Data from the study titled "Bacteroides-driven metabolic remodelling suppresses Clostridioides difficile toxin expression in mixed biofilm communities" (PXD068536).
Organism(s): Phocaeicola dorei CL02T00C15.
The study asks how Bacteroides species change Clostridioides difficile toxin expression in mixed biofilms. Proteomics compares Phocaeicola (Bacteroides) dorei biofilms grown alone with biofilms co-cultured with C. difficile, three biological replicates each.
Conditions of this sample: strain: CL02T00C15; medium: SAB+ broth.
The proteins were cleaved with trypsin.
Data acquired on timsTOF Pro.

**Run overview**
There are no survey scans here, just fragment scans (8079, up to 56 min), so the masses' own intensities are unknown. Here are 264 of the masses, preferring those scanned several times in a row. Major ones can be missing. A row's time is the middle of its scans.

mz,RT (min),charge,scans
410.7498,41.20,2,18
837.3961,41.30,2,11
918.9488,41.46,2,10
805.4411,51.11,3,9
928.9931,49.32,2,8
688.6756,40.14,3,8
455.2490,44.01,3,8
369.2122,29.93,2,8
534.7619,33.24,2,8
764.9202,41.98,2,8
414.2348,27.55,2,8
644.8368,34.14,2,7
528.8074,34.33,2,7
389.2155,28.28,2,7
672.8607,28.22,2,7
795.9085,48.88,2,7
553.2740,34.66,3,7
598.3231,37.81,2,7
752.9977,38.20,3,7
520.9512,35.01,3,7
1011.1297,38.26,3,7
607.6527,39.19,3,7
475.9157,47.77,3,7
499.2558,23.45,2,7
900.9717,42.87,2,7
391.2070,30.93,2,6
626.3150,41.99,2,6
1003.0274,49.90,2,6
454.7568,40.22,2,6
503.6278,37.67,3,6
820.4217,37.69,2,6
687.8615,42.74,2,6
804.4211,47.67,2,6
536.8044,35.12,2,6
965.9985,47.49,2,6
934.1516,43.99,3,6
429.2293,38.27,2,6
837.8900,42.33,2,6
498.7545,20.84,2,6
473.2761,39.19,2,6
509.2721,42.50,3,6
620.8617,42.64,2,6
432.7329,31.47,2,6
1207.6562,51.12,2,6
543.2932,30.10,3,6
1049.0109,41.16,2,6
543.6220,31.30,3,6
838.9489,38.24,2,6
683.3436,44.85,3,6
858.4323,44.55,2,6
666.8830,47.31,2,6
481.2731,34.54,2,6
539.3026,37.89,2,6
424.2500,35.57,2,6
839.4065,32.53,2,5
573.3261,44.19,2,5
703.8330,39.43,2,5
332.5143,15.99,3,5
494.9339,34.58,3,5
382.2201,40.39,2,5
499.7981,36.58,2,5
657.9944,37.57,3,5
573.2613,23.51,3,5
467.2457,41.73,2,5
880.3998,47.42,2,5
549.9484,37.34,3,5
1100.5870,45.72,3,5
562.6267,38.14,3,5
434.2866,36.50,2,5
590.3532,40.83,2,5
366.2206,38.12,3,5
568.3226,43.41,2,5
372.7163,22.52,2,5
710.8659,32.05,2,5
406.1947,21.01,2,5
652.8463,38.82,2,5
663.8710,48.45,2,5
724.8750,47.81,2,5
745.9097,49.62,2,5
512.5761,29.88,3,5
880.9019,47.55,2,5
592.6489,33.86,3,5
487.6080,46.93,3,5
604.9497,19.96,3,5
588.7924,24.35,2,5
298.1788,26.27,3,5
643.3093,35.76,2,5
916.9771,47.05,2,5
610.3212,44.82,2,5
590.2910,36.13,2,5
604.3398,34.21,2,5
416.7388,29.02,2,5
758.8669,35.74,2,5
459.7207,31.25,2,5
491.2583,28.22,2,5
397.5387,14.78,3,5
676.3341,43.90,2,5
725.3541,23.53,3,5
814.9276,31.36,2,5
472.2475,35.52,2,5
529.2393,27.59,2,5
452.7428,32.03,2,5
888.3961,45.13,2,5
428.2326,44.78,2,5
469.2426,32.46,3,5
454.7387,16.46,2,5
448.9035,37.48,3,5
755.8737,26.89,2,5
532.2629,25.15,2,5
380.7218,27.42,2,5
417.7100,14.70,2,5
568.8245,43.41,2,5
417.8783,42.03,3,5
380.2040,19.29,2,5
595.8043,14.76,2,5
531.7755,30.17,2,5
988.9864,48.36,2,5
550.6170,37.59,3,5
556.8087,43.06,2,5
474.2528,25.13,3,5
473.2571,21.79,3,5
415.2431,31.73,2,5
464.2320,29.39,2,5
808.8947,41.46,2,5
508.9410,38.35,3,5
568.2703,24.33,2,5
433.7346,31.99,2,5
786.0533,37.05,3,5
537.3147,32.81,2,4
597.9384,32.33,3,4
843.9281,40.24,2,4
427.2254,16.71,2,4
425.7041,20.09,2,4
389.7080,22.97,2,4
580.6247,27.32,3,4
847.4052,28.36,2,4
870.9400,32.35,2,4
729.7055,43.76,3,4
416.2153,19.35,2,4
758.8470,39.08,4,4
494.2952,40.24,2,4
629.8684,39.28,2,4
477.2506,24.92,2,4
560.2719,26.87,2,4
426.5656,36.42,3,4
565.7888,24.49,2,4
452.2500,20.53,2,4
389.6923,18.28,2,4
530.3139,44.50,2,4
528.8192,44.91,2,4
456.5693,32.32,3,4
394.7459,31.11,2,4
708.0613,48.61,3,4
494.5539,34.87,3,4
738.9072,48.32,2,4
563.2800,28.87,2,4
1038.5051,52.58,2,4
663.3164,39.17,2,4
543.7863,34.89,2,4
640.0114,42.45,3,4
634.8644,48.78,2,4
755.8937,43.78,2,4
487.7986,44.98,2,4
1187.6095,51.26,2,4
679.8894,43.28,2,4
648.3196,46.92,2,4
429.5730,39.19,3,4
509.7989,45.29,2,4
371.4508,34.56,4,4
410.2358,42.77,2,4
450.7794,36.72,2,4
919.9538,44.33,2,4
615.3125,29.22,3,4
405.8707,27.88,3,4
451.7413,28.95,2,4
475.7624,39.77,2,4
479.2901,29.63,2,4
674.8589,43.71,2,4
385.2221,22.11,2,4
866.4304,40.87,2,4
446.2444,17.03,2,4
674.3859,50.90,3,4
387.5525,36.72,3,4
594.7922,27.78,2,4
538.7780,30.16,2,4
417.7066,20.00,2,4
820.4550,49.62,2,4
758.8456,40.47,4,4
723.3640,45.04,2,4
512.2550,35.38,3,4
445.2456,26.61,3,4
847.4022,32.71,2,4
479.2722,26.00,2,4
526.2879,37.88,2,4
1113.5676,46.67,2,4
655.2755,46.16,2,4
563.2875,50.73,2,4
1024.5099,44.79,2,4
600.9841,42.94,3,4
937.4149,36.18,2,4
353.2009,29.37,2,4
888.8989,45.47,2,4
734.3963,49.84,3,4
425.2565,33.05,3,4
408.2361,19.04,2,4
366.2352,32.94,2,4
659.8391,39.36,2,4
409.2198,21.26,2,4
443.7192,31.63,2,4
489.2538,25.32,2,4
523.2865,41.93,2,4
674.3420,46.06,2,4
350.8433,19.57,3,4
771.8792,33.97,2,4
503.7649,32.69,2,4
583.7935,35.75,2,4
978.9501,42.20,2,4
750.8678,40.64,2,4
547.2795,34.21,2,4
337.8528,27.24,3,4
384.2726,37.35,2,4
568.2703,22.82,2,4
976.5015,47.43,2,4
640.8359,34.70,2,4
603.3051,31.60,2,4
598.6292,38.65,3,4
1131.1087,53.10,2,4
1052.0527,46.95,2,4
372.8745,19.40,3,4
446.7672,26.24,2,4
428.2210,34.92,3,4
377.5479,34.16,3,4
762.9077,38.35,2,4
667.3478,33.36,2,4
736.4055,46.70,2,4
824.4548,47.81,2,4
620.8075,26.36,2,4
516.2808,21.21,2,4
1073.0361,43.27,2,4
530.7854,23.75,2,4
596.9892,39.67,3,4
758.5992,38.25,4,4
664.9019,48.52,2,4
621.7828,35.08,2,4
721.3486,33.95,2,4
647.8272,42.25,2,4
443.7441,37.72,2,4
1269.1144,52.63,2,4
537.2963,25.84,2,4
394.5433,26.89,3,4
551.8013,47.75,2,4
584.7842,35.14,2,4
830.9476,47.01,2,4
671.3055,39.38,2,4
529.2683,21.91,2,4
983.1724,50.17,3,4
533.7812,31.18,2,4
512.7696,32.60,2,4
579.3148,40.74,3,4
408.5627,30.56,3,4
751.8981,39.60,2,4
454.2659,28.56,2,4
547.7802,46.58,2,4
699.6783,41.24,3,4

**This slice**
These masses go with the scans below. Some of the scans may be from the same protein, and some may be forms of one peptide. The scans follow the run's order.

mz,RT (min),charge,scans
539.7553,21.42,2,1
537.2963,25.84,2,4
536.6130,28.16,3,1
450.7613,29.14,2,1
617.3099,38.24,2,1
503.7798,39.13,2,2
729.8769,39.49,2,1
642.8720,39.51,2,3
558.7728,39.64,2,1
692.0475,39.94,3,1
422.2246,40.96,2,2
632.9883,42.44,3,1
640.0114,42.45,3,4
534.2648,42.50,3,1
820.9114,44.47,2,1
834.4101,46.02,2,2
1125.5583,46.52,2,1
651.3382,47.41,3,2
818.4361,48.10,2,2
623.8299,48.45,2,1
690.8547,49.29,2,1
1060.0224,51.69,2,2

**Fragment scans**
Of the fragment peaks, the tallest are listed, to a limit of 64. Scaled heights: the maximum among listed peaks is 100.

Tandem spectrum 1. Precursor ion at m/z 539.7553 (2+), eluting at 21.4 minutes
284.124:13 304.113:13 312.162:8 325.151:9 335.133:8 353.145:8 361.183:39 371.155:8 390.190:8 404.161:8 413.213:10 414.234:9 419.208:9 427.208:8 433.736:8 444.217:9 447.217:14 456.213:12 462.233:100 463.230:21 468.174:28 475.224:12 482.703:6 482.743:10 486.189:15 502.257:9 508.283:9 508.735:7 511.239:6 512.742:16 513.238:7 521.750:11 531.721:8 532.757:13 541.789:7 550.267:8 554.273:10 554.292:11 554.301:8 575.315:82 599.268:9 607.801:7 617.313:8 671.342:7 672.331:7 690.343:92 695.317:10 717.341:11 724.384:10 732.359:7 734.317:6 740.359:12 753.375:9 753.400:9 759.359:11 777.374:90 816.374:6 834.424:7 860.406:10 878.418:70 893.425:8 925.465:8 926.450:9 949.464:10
Assigned peaks:
| m/z | ion |
|---|---|
| 462.23 | y4 |
| 690.34 | y6 |
| 777.37 | y7 |
| 575.32 | y5 |
| 878.42 | y8 |
| 361.18 | y3 |
| 486.19 | b5-H2O |
| 304.11 | internal-TSD |
| 284.12 | b3-H2O |
| 759.36 | y7-H2O |
| 860.41 | y8-H2O |
| 949.46 | y9 |
| 444.22 | y4-H2O |
| 599.27 | b6-H2O |
| 371.16 | b4-H2O |
| 672.33 | y6-H2O |
Possible sequences:
#1 EATSDLTGER (prob. 99%)

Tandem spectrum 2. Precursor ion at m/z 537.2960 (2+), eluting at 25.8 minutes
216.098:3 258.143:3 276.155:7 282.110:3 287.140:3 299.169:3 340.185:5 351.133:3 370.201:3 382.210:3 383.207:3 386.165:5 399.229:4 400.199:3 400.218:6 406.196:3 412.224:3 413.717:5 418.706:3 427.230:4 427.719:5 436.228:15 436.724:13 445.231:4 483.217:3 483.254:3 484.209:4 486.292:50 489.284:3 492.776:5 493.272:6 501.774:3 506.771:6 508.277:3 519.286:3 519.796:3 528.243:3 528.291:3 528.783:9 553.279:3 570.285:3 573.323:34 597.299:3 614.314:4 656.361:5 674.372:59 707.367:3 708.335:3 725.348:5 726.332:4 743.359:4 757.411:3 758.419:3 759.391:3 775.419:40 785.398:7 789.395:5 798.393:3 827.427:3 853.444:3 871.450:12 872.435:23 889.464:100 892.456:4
Assigned peaks:
| m/z | ion |
|---|---|
| 889.46 | y8 |
| 674.37 | y6 |
| 486.29 | y4 |
| 775.42 | y7 |
| 573.32 | y5 |
| 872.44 | y8-NH3 |
| 436.23 | y8-H2O 2+ |
| 436.72 | y8-NH3 2+ |
| 871.45 | y8-H2O |
| 528.78 | precursor-NH3 2+ |
| 276.16 | y2 |
| 400.22 | b4 |
| 492.78 | y9-H2O 2+ |
| 656.36 | y6-H2O |
| 340.19 | internal-PIE |
| 445.23 | y8 2+ |
| 299.17 | b3 |
| 501.77 | y9 2+ |
| 483.25 | b5-H2O |
| 528.29 | precursor-H2O 2+ |
| 757.41 | y7-H2O |
| 570.29 | b6-H2O |
| 216.10 | internal-NT |
| 258.14 | y2-H2O |
| 382.21 | b4-H2O |
Possible sequences:
#1 AINTTSPIEK (prob. 99%)

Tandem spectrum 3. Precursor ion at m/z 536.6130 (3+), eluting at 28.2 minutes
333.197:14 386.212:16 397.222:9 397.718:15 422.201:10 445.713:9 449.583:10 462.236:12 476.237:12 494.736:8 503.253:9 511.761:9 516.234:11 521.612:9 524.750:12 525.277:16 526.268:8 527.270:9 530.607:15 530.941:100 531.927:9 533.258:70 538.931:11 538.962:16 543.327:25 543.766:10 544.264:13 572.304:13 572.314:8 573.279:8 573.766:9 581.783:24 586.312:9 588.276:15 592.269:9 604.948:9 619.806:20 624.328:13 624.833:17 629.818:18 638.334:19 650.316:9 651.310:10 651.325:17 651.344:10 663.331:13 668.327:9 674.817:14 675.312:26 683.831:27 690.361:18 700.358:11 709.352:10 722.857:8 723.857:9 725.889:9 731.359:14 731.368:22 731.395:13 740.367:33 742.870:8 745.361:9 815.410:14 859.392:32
Assigned peaks:
| m/z | ion |
|---|---|
| 530.94 | precursor-NH3 3+ |
| 533.26 | b9 2+ |
| 740.37 | y12 2+ |
| 683.83 | y11 2+ |
| 675.31 | y11-NH3 2+ |
| 543.33 | y4 |
| 581.78 | b10 2+ |
| 731.37 | b12 2+ |
| 619.81 | y10 2+ |
| 638.33 | b11 2+ |
| 629.82 | b11-NH3 2+ |
| 530.61 | precursor-H2O 3+ |
| 397.72 | y6 2+ |
| 333.20 | y2 |
| 674.82 | y11-H2O 2+ |
| 476.24 | b8 2+ |
| 524.75 | b9-NH3 2+ |
| 700.36 | b6 |
| 586.31 | b5 |
| 511.76 | y8 2+ |
| 503.25 | y8-NH3 2+ |
| 397.22 | internal-PLW |
| 573.28 | b10-NH3 2+ |
| 722.86 | b12-NH3 2+ |
Possible sequences:
#1 KLQTDNNHNPLWK (prob. 99%)

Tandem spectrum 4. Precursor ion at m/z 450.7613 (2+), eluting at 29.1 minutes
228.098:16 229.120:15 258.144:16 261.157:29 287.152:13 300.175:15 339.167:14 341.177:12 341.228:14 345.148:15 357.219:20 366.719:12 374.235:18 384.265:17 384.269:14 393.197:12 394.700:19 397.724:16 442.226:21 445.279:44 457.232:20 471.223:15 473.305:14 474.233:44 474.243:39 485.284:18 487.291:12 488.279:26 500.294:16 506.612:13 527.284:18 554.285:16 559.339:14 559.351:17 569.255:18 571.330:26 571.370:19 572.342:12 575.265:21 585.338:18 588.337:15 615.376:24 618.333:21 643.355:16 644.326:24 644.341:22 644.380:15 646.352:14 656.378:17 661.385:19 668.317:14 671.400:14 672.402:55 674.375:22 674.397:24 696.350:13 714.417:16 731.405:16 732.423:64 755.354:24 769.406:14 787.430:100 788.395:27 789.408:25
Assigned peaks:
| m/z | ion |
|---|---|
| 787.43 | y8 |
| 672.40 | y7 |
| 445.28 | y4 |
| 261.16 | y2 |
| 615.38 | y6 |
| 357.22 | y3-NH3 |
| 374.24 | y3 |
| 527.28 | b6 |
| 258.14 | a3 |
| 229.12 | b2 |
| 769.41 | y8-H2O |
Possible sequences:
#1 LDGGIAINK (prob. 99%)

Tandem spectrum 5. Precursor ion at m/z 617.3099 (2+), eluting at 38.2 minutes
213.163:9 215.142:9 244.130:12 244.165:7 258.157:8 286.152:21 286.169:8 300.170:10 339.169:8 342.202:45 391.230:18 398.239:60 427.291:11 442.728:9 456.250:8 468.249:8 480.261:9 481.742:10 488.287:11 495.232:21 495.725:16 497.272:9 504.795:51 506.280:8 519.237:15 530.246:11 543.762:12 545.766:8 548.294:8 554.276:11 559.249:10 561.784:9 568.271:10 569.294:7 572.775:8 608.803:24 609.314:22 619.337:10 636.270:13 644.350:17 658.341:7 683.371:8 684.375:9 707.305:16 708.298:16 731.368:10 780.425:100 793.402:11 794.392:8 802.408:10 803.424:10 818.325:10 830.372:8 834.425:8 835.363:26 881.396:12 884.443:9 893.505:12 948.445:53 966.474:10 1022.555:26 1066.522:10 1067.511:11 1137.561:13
Assigned peaks:
| m/z | ion |
|---|---|
| 948.45 | y9 |
| 835.36 | y8 |
| 286.15 | b2 |
| 707.31 | y7 |
| 636.27 | y6 |
| 244.13 | y3-NH3 |
| 559.25 | y10-NH3 2+ |
| 818.33 | y8-NH3 |
| 258.16 | a2 |
Possible sequences:
#1 VWLQADMEGGK (prob. 90%)

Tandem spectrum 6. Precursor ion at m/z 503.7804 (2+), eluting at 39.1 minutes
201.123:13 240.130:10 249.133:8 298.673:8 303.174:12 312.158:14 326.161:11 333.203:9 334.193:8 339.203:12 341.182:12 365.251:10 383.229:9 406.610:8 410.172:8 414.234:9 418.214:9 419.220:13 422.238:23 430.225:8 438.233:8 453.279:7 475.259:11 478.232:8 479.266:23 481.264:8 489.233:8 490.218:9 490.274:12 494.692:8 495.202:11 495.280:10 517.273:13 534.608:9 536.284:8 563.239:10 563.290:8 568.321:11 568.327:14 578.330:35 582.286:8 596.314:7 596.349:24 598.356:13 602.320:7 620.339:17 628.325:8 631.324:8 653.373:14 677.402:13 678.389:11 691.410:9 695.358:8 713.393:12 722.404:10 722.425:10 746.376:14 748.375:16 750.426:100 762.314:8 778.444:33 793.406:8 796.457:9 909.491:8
Assigned peaks:
| m/z | ion |
|---|---|
| 578.33 | y5 |
| 778.44 | y7 |
| 479.27 | y4 |
| 422.24 | y3 |
| 312.16 | b3-H2O |
| 201.12 | a2 |
| 677.40 | y6 |
| 713.39 | b7 |
| 339.20 | y6 2+ |
| 240.13 | y4 2+ |
| 695.36 | b7-H2O |
Possible sequences:
#1 DITVVGQFK (prob. 99%)

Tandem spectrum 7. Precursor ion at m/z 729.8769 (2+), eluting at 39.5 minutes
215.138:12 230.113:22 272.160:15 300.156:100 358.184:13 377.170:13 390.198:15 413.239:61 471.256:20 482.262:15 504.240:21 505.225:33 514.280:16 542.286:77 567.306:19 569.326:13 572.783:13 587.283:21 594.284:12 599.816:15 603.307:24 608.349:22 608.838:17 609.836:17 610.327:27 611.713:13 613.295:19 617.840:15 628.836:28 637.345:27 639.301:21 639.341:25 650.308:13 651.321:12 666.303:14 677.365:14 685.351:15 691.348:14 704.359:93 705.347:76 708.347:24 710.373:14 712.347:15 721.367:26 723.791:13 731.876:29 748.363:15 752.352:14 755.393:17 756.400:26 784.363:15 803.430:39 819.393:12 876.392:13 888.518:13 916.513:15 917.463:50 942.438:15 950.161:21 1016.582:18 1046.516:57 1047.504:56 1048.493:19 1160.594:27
Assigned peaks:
| m/z | ion |
|---|---|
| 300.16 | b3 |
| 704.36 | y7 |
| 542.29 | b5 |
| 413.24 | b4 |
| 1046.52 | y10 |
| 917.46 | y9 |
| 803.43 | y8 |
| 721.37 | precursor-NH3 2+ |
| 603.31 | y6 |
| 504.24 | y5 |
| 639.30 | b6-NH3 |
| 755.39 | b7 |
| 272.16 | a3 |
Possible sequences:
#1 DALLENVTVDANGK (prob. 99%)

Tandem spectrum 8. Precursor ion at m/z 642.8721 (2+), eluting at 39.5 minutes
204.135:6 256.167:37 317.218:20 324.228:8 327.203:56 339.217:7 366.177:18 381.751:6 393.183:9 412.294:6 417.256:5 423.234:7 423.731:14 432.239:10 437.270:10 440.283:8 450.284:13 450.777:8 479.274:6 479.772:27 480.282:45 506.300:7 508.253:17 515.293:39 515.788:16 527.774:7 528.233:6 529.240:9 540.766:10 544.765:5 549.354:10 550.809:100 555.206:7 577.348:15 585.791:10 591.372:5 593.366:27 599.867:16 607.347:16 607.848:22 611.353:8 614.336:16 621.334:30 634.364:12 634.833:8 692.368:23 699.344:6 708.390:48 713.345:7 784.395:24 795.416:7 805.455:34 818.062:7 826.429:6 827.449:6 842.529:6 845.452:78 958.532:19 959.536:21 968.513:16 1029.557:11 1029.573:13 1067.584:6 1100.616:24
Assigned peaks:
| m/z | ion |
|---|---|
| 550.81 | y10 2+ |
| 845.45 | y7 |
| 327.20 | b4 |
| 708.39 | y6 |
| 480.28 | y4 |
| 515.29 | y9 2+ |
| 256.17 | b3 |
| 805.46 | b8 |
| 593.37 | y5 |
| 479.77 | y8 2+ |
| 1100.62 | y10 |
| 692.37 | b7 |
| 607.85 | y11 2+ M+1 |
| 959.54 | y8 M+1 |
| 317.22 | y3 |
| 958.53 | y8 |
| 366.18 | internal-IHD |
| 968.51 | b9 |
| 607.35 | y11 2+ |
| 577.35 | b6 |
| 1029.57 | y9 |
| 634.36 | precursor-NH3 2+ |
| 549.35 | a6 |
| 529.24 | internal-HDIY |
| 440.28 | b5 |
| 423.23 | y7 2+ |
| 204.14 | y2 |
| 827.45 | y7-H2O |
| 412.29 | a5 |
Possible sequences:
#1 AIAAIHDIYLGK (prob. 99%)

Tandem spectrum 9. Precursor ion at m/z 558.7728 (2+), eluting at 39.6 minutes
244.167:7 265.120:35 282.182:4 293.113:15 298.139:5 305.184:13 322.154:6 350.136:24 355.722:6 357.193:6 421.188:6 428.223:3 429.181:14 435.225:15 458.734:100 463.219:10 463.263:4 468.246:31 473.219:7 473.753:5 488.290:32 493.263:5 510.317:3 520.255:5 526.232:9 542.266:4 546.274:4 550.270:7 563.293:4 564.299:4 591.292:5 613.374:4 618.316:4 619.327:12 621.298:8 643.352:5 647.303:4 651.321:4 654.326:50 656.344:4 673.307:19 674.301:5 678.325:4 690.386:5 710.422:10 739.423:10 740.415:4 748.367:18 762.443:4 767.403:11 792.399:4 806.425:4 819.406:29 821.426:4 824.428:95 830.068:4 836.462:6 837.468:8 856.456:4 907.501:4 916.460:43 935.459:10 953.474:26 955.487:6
Assigned peaks:
| m/z | ion |
|---|---|
| 824.43 | y7 |
| 654.33 | y5 |
| 265.12 | a2 |
| 468.25 | y4 |
| 953.47 | y8 |
| 350.14 | b3 |
| 435.23 | a4 |
| 293.11 | b2 |
| 305.18 | y3 |
| 767.40 | y6 |
| 463.22 | b4 |
| 935.46 | y8-H2O |
| 421.19 | internal-WYA |
| 357.19 | internal-GLW |
| 520.26 | internal-GLWY |
| 806.43 | y7-H2O |
Possible sequences:
#1 YEGLWYASK (prob. 99%)

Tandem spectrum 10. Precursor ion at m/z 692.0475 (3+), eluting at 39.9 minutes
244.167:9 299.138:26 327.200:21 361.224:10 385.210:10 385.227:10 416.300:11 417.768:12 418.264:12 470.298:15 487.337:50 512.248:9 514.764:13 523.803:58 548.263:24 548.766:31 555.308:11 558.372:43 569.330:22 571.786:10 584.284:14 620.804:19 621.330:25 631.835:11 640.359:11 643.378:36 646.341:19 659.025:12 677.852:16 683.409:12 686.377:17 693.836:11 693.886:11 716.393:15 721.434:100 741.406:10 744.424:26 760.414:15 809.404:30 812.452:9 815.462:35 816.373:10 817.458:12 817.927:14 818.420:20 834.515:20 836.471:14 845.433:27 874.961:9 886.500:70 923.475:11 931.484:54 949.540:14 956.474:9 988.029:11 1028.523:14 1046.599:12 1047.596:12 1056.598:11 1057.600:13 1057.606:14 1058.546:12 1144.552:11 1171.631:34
Assigned peaks:
| m/z | ion |
|---|---|
| 721.43 | y6 |
| 523.80 | y9 2+ |
| 931.48 | y16 2+ |
| 487.34 | y4 |
| 558.37 | y5 |
| 809.40 | y14-NH3 2+ |
| 621.33 | y16 3+ |
| 327.20 | b3 |
| 834.52 | y7 |
| 620.80 | b11 2+ |
| 686.38 | precursor-NH3 3+ |
| 760.41 | y13 2+ |
| 817.93 | y14 2+ |
| 949.54 | y8 |
| 1028.52 | b9 |
| 514.76 | b9 2+ |
| 1047.60 | y9 M+1 |
| 417.77 | y7 2+ |
| 659.03 | y17 3+ |
| 1046.60 | y9 |
| 683.41 | b6 |
| 988.03 | y17 2+ |
| 555.31 | b5 |
| 631.84 | y11 2+ |
| 416.30 | y3 |
| 361.22 | y6 2+ |
| 244.17 | y4 2+ |
| 812.45 | b7 |
Possible sequences:
#1 VINLDKESEPDIYAAIKR (prob. 99%)

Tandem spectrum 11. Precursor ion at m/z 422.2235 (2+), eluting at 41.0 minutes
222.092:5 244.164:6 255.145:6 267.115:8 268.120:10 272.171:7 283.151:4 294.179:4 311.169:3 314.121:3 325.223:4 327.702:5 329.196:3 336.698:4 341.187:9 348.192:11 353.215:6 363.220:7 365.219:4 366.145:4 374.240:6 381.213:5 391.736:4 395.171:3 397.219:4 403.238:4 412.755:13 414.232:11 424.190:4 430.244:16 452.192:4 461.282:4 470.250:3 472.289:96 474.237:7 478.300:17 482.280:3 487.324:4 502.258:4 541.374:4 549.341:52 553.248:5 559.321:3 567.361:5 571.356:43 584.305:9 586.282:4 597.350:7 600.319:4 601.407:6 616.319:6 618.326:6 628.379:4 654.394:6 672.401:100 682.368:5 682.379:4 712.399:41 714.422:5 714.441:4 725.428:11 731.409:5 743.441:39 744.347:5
Assigned peaks:
| m/z | ion |
|---|---|
| 549.34 | y5 |
| 712.40 | y6 |
| 478.30 | y4 |
| 348.19 | y3-NH3 |
| 267.12 | a2 |
| 365.22 | y3 |
| 294.18 | y2 |
| 461.28 | y4-NH3 |
| 366.15 | b3 |
Possible sequences:
#1 MYALAFK (prob. 99%)

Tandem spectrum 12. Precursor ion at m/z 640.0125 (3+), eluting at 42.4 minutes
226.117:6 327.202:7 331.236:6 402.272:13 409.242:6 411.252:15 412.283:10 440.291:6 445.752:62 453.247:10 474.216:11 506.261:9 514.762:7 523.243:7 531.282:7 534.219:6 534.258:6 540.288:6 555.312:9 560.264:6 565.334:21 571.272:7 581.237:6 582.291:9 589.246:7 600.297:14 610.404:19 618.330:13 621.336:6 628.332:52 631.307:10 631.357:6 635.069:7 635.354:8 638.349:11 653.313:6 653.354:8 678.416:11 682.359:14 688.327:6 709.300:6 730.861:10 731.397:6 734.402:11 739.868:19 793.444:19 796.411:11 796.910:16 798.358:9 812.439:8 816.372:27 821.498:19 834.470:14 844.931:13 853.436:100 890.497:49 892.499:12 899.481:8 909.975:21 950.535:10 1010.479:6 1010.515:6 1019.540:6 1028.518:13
Against scan 10, the neutral mass is about 156.10 Da lighter. Recurring here: that scan's b3, b5, b7, b9 and b9 2+. Moved by the same mass: scan 10's y4 to 331.24 (y3 here), y5 to 402.27 (y4 here), y6 to 565.33 (y5 here), y7 to 678.42 (y6 here), y8 to 793.44 (y7 here).
Assigned peaks:
| m/z | ion |
|---|---|
| 853.44 | y15 2+ |
| 445.75 | y8 2+ |
| 890.50 | y8 |
| 565.33 | y5 |
| 909.98 | y16 2+ |
| 793.44 | y7 |
| 739.87 | y13 2+ |
| 796.91 | y14 2+ M+1 |
| 682.36 | y12 2+ |
| 402.27 | y4 |
| 844.93 | y15-NH3 2+ |
| 1028.52 | b9 |
| 678.42 | y6 |
| 474.22 | internal-KESE |
| 796.41 | y14 2+ |
| 730.86 | y13-H2O 2+ |
| 631.31 | internal-PDIYAA |
| 555.31 | b5 |
| 899.48 | b8 |
| 812.44 | b7 |
| 327.20 | b3 |
| 514.76 | b9 2+ |
| 331.24 | y3 |
| 440.29 | b4 |
| 1019.54 | y9 |
| 1010.52 | b9-H2O |
Possible sequences:
#1 VINLDKESEPDIYAAIK (prob. 99%)

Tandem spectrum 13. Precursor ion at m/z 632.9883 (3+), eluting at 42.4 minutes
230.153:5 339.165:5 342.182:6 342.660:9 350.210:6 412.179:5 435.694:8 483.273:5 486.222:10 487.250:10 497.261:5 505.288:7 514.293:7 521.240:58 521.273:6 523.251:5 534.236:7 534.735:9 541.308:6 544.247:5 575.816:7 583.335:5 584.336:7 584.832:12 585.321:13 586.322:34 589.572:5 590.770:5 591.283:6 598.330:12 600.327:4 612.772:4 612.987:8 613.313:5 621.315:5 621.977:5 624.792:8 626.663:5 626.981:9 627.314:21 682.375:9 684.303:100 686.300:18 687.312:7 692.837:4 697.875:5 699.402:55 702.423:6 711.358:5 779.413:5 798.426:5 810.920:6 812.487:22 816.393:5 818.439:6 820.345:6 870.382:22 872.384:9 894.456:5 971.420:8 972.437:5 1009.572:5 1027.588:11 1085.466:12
Assigned peaks:
| m/z | ion |
|---|---|
| 684.30 | y6 |
| 521.24 | y5 |
| 699.40 | b6 |
| 586.32 | b5 |
| 870.38 | y7 |
| 812.49 | b7 |
| 627.31 | precursor-NH3 3+ |
| 1085.47 | y9 |
| 598.33 | b10-H2O 2+ |
| 1027.59 | b9 |
| 486.22 | y8 2+ |
| 487.25 | b4 |
| 682.38 | b6-NH3 |
| 626.98 | precursor-H2O 3+ |
| 342.66 | y6 2+ |
| 534.74 | y9-NH3 2+ |
| 971.42 | y8 |
| 435.69 | y7 2+ |
| 534.24 | y9-H2O 2+ |
| 505.29 | b9-H2O 2+ |
| 514.29 | b9 2+ |
| 350.21 | b6 2+ |
| 590.77 | y10-H2O 2+ |
| 230.15 | b2 |
| 1009.57 | b9-H2O |
Possible sequences:
#1 TKEQVILNTWYGGEMK (prob. 99%)

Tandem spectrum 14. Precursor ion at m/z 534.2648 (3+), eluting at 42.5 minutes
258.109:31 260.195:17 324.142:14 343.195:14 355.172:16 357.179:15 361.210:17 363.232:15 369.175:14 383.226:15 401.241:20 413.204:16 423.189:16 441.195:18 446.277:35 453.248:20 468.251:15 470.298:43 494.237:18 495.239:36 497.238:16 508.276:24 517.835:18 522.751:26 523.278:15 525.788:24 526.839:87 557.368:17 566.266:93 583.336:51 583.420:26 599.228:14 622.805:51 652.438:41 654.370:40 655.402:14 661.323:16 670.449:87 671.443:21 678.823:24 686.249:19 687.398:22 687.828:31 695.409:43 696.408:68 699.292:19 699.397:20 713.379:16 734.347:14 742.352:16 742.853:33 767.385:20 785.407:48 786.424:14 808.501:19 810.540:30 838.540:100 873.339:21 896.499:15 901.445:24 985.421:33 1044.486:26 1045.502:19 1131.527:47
Assigned peaks:
| m/z | ion |
|---|---|
| 566.27 | y10 2+ |
| 622.81 | y11 2+ |
| 583.34 | y4 |
| 785.41 | y6 |
| 1131.53 | y10 |
| 654.37 | y5 |
| 446.28 | y3 |
| 742.85 | y13-NH3 2+ |
| 522.75 | y9 2+ |
| 1044.49 | y9 |
| 678.82 | y12-NH3 2+ |
| 494.24 | y8 2+ |
| 260.20 | y2 |
| 742.35 | y13-H2O 2+ |
| 357.18 | b3 |
Possible sequences:
#1 VQELSGSDMAHWLK (prob. 99%)

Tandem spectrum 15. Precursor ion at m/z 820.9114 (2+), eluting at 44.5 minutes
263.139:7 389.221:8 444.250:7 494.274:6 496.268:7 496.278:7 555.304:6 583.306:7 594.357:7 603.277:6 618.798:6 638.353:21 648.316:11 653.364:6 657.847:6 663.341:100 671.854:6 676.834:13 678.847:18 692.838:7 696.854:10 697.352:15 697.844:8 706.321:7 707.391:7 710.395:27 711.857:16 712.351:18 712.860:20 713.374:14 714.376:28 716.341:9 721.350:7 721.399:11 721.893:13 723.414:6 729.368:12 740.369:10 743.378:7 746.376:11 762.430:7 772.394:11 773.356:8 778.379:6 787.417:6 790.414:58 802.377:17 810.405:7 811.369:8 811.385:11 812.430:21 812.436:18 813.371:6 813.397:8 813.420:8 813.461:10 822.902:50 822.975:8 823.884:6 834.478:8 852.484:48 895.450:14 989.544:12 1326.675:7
Assigned peaks:
| m/z | ion |
|---|---|
| 663.34 | y12 2+ |
| 895.45 | y8 |
| 746.38 | b7 |
| 496.28 | y4 |
| 583.31 | b6 |
| 723.41 | y6 |
Possible sequences:
#1 TDVPGLYGDVQFTTK (prob. 90%)

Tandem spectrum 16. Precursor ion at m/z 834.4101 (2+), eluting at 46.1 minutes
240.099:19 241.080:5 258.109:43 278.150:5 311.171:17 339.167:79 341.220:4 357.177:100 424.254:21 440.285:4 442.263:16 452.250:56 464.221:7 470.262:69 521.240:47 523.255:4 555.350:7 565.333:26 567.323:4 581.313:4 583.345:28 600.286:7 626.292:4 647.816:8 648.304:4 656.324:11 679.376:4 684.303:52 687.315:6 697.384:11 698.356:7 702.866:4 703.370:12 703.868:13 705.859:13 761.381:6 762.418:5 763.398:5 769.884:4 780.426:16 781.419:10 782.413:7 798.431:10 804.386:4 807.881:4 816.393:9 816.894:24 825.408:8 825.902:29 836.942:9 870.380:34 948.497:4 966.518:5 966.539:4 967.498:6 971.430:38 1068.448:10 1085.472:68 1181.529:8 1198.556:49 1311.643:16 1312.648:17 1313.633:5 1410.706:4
Relative to scan 13, the neutral mass is about 229.14 Da lighter. Shared peaks include scan 13's y5, y6, y7, y8 and y9. Moved by the same mass: that scan's b4 to 258.11 (b2 here), b5 to 357.18 (b3 here), b6 to 470.26 (b4 here), b7 to 583.35 (b5 here).
Assigned peaks:
| m/z | ion |
|---|---|
| 357.18 | b3 |
| 339.17 | b3-H2O |
| 470.26 | b4 |
| 1085.47 | y9 |
| 452.25 | b4-H2O |
| 684.30 | y6 |
| 1198.56 | y10 |
| 521.24 | y5 |
| 258.11 | b2 |
| 971.43 | y8 |
| 870.38 | y7 |
| 825.90 | precursor-NH3 2+ |
| 583.35 | b5 |
| 565.33 | b5-H2O |
| 240.10 | b2-H2O |
| 1312.65 | y11 M+1 |
| 442.26 | a4 |
| 780.43 | b7-H2O |
| 1311.64 | y11 |
| 705.86 | y12 2+ |
| 656.32 | y11 2+ |
| 697.38 | b6 |
| 1068.45 | y9-NH3 |
| 798.43 | b7 |
| 647.82 | y11-NH3 2+ |
| 825.41 | precursor-H2O 2+ |
| 1181.53 | y10-NH3 |
| 464.22 | y4 |
| 555.35 | a5 |
| 761.38 | y13-NH3 2+ |
| 967.50 | b8-NH3 |
| 278.15 | y2 |
| 241.08 | b2-NH3 |
| 341.22 | internal-QVI |
| 769.88 | y13 2+ |
| 679.38 | b6-H2O |
| 440.29 | internal-VILN |
| 1410.71 | y12 |
Possible sequences:
#1 EQVILNTWYGGEMK (prob. 99%)

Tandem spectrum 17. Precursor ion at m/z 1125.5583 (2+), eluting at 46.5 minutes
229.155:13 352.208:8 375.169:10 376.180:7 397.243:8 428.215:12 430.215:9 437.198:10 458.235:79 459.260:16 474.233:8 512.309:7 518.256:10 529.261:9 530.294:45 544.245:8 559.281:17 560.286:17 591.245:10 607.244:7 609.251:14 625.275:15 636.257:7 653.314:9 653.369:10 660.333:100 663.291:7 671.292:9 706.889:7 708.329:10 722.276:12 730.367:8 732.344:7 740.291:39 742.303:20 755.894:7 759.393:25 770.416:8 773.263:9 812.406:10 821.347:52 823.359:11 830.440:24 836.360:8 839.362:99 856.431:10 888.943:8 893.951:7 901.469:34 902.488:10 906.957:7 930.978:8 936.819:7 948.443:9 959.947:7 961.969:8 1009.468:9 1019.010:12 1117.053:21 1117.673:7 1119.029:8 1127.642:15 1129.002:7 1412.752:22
Assigned peaks:
| m/z | ion |
|---|---|
| 660.33 | y6 |
| 839.36 | b8 |
| 458.24 | y4 |
| 821.35 | b8-H2O |
| 740.29 | b7 |
| 901.47 | y9 |
| 759.39 | y7 |
| 830.44 | y8 |
| 1117.05 | precursor-NH3 2+ |
| 559.28 | y5 |
| 609.25 | b6 |
| 722.28 | b7-H2O |
| 856.43 | y17-NH3 2+ |
| 591.25 | b6-H2O |
| 375.17 | internal-GSMV |
| 397.24 | internal-VPIS |
Possible sequences:
#1 VDSYGSMVPISNVAAVTTPDAR (prob. 90%)

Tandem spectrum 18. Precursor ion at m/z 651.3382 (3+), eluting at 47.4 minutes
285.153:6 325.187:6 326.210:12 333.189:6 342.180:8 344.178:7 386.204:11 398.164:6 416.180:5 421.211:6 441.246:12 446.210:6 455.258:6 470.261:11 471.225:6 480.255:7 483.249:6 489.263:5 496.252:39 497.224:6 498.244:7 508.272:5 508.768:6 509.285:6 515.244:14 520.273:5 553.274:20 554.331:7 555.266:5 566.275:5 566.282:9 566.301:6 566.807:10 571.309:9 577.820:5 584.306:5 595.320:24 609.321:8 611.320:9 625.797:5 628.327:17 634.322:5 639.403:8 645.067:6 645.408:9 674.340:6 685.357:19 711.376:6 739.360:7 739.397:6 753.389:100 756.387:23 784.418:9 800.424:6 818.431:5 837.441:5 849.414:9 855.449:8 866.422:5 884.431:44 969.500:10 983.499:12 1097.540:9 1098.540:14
Assigned peaks:
| m/z | ion |
|---|---|
| 753.39 | y7 |
| 884.43 | y8 |
| 496.25 | y4 |
| 595.32 | y5 |
| 756.39 | b8 |
| 685.36 | b7 |
| 628.33 | b6 |
| 515.24 | b5 |
| 983.50 | y9 |
| 386.20 | b4 |
| 969.50 | b10 |
| 1097.54 | y10 |
| 342.18 | internal-GAVN |
| 855.45 | b9 |
| 739.36 | b8-NH3 |
| 421.21 | internal-TGVY |
| 333.19 | y3 |
| 285.15 | b3 |
| 483.25 | y9-H2O 2+ |
| 446.21 | internal-NVMT |
| 866.42 | y8-H2O |
| 634.32 | y12 2+ |
| 837.44 | b9-H2O |
Possible sequences:
#1 GQVTELGAVNVMTGVYTGR (prob. 99%)

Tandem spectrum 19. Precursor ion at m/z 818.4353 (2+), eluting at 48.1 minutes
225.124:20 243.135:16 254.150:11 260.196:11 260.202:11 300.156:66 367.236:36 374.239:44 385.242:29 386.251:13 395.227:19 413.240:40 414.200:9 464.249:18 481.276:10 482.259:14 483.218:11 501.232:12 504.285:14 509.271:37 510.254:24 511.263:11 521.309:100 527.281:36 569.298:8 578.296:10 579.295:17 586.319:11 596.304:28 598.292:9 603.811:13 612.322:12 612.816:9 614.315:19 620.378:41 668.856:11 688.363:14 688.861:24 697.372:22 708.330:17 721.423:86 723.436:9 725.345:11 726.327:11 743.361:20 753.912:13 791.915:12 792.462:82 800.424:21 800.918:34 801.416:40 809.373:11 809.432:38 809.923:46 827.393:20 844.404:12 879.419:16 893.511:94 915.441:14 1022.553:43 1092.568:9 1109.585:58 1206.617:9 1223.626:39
Assigned peaks:
| m/z | ion |
|---|---|
| 521.31 | y4 |
| 893.51 | y8 |
| 721.42 | y6 |
| 792.46 | y7 |
| 300.16 | b3 |
| 1109.59 | y10 |
| 809.92 | precursor-NH3 2+ |
| 374.24 | y3 |
| 1022.55 | y9 |
| 620.38 | y5 |
| 413.24 | b4 |
| 1223.63 | y11 |
| 809.43 | precursor-H2O 2+ |
| 509.27 | b5-H2O |
| 527.28 | b5 |
| 385.24 | a4 |
| 596.30 | b6-H2O |
| 688.86 | y13-NH3 2+ |
| 510.25 | b5-NH3 |
| 697.37 | y13 2+ |
| 225.12 | b2-H2O |
| 743.36 | b7 |
| 395.23 | b4-H2O |
| 614.32 | b6 |
| 243.14 | b2 |
| 688.36 | y13-H2O 2+ |
| 915.44 | b9 |
| 504.29 | y4-NH3 |
| 753.91 | y14 2+ |
| 844.40 | b8 |
| 612.32 | y11 2+ |
| 668.86 | y12 2+ |
| 725.35 | b7-H2O |
| 586.32 | a6 |
| 260.20 | y2 |
| 726.33 | b7-NH3 |
| 1092.57 | y10-NH3 |
Possible sequences:
#1 ELGLNSETATVFNLK (prob. 99%)

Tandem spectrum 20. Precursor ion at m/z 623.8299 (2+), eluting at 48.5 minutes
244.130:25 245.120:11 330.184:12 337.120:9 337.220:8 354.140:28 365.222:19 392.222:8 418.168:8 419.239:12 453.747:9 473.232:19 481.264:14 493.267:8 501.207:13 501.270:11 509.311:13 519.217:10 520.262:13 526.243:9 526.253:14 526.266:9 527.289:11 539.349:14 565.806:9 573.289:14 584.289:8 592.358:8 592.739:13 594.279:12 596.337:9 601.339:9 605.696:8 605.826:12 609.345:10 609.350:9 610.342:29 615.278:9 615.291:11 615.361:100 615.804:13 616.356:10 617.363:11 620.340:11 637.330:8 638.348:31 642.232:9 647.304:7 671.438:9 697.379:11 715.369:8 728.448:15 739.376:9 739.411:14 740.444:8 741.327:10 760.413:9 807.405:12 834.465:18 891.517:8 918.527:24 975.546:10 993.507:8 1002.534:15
Assigned peaks:
| m/z | ion |
|---|---|
| 615.36 | y5 |
| 354.14 | b3-H2O |
| 728.45 | y6 |
| 501.21 | b4-H2O |
| 419.24 | y3 |
| 519.22 | b4 |
| 615.28 | b5-NH3 |
Possible sequences:
#1 EQNFIPVPFR (prob. 65%)

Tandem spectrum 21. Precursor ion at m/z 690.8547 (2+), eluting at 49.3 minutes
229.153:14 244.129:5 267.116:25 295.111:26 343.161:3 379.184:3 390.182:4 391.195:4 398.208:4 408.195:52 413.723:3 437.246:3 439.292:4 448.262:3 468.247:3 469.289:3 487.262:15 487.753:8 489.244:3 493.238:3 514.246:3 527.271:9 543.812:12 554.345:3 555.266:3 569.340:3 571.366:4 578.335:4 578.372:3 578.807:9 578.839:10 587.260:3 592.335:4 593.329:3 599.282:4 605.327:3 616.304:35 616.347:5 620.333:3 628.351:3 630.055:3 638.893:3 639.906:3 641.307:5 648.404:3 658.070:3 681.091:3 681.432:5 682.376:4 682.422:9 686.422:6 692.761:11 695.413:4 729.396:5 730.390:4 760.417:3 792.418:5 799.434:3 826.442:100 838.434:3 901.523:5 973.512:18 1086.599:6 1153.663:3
Assigned peaks:
| m/z | ion |
|---|---|
| 826.44 | y7 |
| 408.20 | b3 |
| 616.30 | y5 |
| 295.11 | b2 |
| 267.12 | a2 |
| 973.51 | y8 |
| 487.26 | y8 2+ |
| 527.27 | a4 |
| 1086.60 | y9 |
| 729.40 | y6 |
| 390.18 | b3-H2O |
| 391.20 | y3 |
| 599.28 | y5-NH3 |
| 413.72 | y7 2+ |
| 555.27 | b4 |
Possible sequences:
#1 MYLFPIPQSER (prob. 99%)

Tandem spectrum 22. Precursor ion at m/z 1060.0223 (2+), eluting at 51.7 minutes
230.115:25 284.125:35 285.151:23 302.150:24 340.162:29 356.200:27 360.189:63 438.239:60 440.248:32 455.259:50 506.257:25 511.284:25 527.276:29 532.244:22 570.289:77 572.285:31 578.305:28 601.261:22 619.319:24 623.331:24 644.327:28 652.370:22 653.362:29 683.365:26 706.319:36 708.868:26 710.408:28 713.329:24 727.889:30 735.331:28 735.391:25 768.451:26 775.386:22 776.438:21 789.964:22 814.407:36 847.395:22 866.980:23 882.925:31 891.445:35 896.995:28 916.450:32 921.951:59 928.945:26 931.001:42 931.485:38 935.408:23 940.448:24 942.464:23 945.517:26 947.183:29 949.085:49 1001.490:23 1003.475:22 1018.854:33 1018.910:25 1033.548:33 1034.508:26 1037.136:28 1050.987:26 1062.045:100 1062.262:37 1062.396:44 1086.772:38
Assigned peaks:
| m/z | ion |
|---|---|
| 570.29 | b6 |
| 438.24 | b5-NH3 |
| 455.26 | b5 |
| 814.41 | b8 |
| 644.33 | y6 |
| 356.20 | b4 |
| 285.15 | b3 |
| 942.46 | b10 |
| 775.39 | y14 2+ |
| 1003.48 | y19 2+ |
Possible sequences:
#1 LGNAVDPFGAIEQYGSDPLR (prob. 90%)

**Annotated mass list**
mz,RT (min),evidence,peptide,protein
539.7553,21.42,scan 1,EATSDLTGER,ilvC
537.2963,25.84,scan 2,AINTTSPIEK,DUF4831 domain-containing protein (A0A076ISK2)
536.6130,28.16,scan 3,KLQTDNNHNPLWK,Aminopeptidase (A0AA37NMY9)
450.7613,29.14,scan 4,LDGGIAINK,RagB/SusD family nutrient uptake outer membrane protein (A0AA95KX24)
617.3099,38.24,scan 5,VWLQADMEGGK,SufE family protein (A0A1Y4PR55)
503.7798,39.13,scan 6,DITVVGQFK,ileS
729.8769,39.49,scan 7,DALLENVTVDANGK,pckA
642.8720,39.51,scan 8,AIAAIHDIYLGK,Aminopeptidase (A0AA37NMY9)
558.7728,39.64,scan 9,YEGLWYASK,Aminopeptidase (A0AA37NMY9)
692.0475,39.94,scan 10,VINLDKESEPDIYAAIKR,pckA
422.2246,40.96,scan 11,MYALAFK,SufE family protein (A0A1Y4PR55)
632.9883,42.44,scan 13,TKEQVILNTWYGGEMK,pckA
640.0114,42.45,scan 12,VINLDKESEPDIYAAIK,pckA
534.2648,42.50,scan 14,VQELSGSDMAHWLK,Aminopeptidase (A0AA37NMY9)
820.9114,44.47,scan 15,TDVPGLYGDVQFTTK,RagB/SusD family nutrient uptake outer membrane protein (A0AA95KX24)
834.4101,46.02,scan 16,EQVILNTWYGGEMK,pckA
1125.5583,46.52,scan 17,VDSYGSMVPISNVAAVTTPDAR,frr
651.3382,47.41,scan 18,GQVTELGAVNVMTGVYTGR,pckA
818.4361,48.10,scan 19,ELGLNSETATVFNLK,pckA
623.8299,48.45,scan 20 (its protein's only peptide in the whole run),EQNFIPVPFR (uncertain),"Arginine deiminase-related protein (A0AA95HWZ8), if the peptide is right (rests on one peptide)"
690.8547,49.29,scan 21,MYLFPIPQSER,RagB/SusD family nutrient uptake outer membrane protein (A0A0K2HQI7)
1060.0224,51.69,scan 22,LGNAVDPFGAIEQYGSDPLR,ileS

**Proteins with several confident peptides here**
- Scans 3, 8, 9 and 14: 4 peptides of Aminopeptidase (CE91St7_24090, A0AA37NMY9). These scans cover residues 173-185, 187-198, 301-314 and 379-387 of its 415 residues.
- Scans 4 and 15: 2 peptides of RagB/SusD family nutrient uptake outer membrane protein (QNN11_05460, A0AA95KX24). These scans cover residues 236-250 and 405-413 of its 678 residues.
- Scans 5 and 11: 2 peptides of SufE family protein (F2Z07_09525, A0A1Y4PR55). These scans cover residues 56-66 and 131-137 of its 142 residues.
- Scans 6 and 22: 2 peptides of Isoleucine--tRNA ligase (ileS, A0AAE4LQR0). These scans cover residues 207-215 and 715-734 of its 1162 residues.
- Scans 7, 10, 12, 13, 16, 18 and 19: 7 peptides of Phosphoenolpyruvate carboxykinase (ATP) (pckA, A0A5C6KYV7). These scans cover residues 41-59, 176-206 and 284-315 of its 535 residues.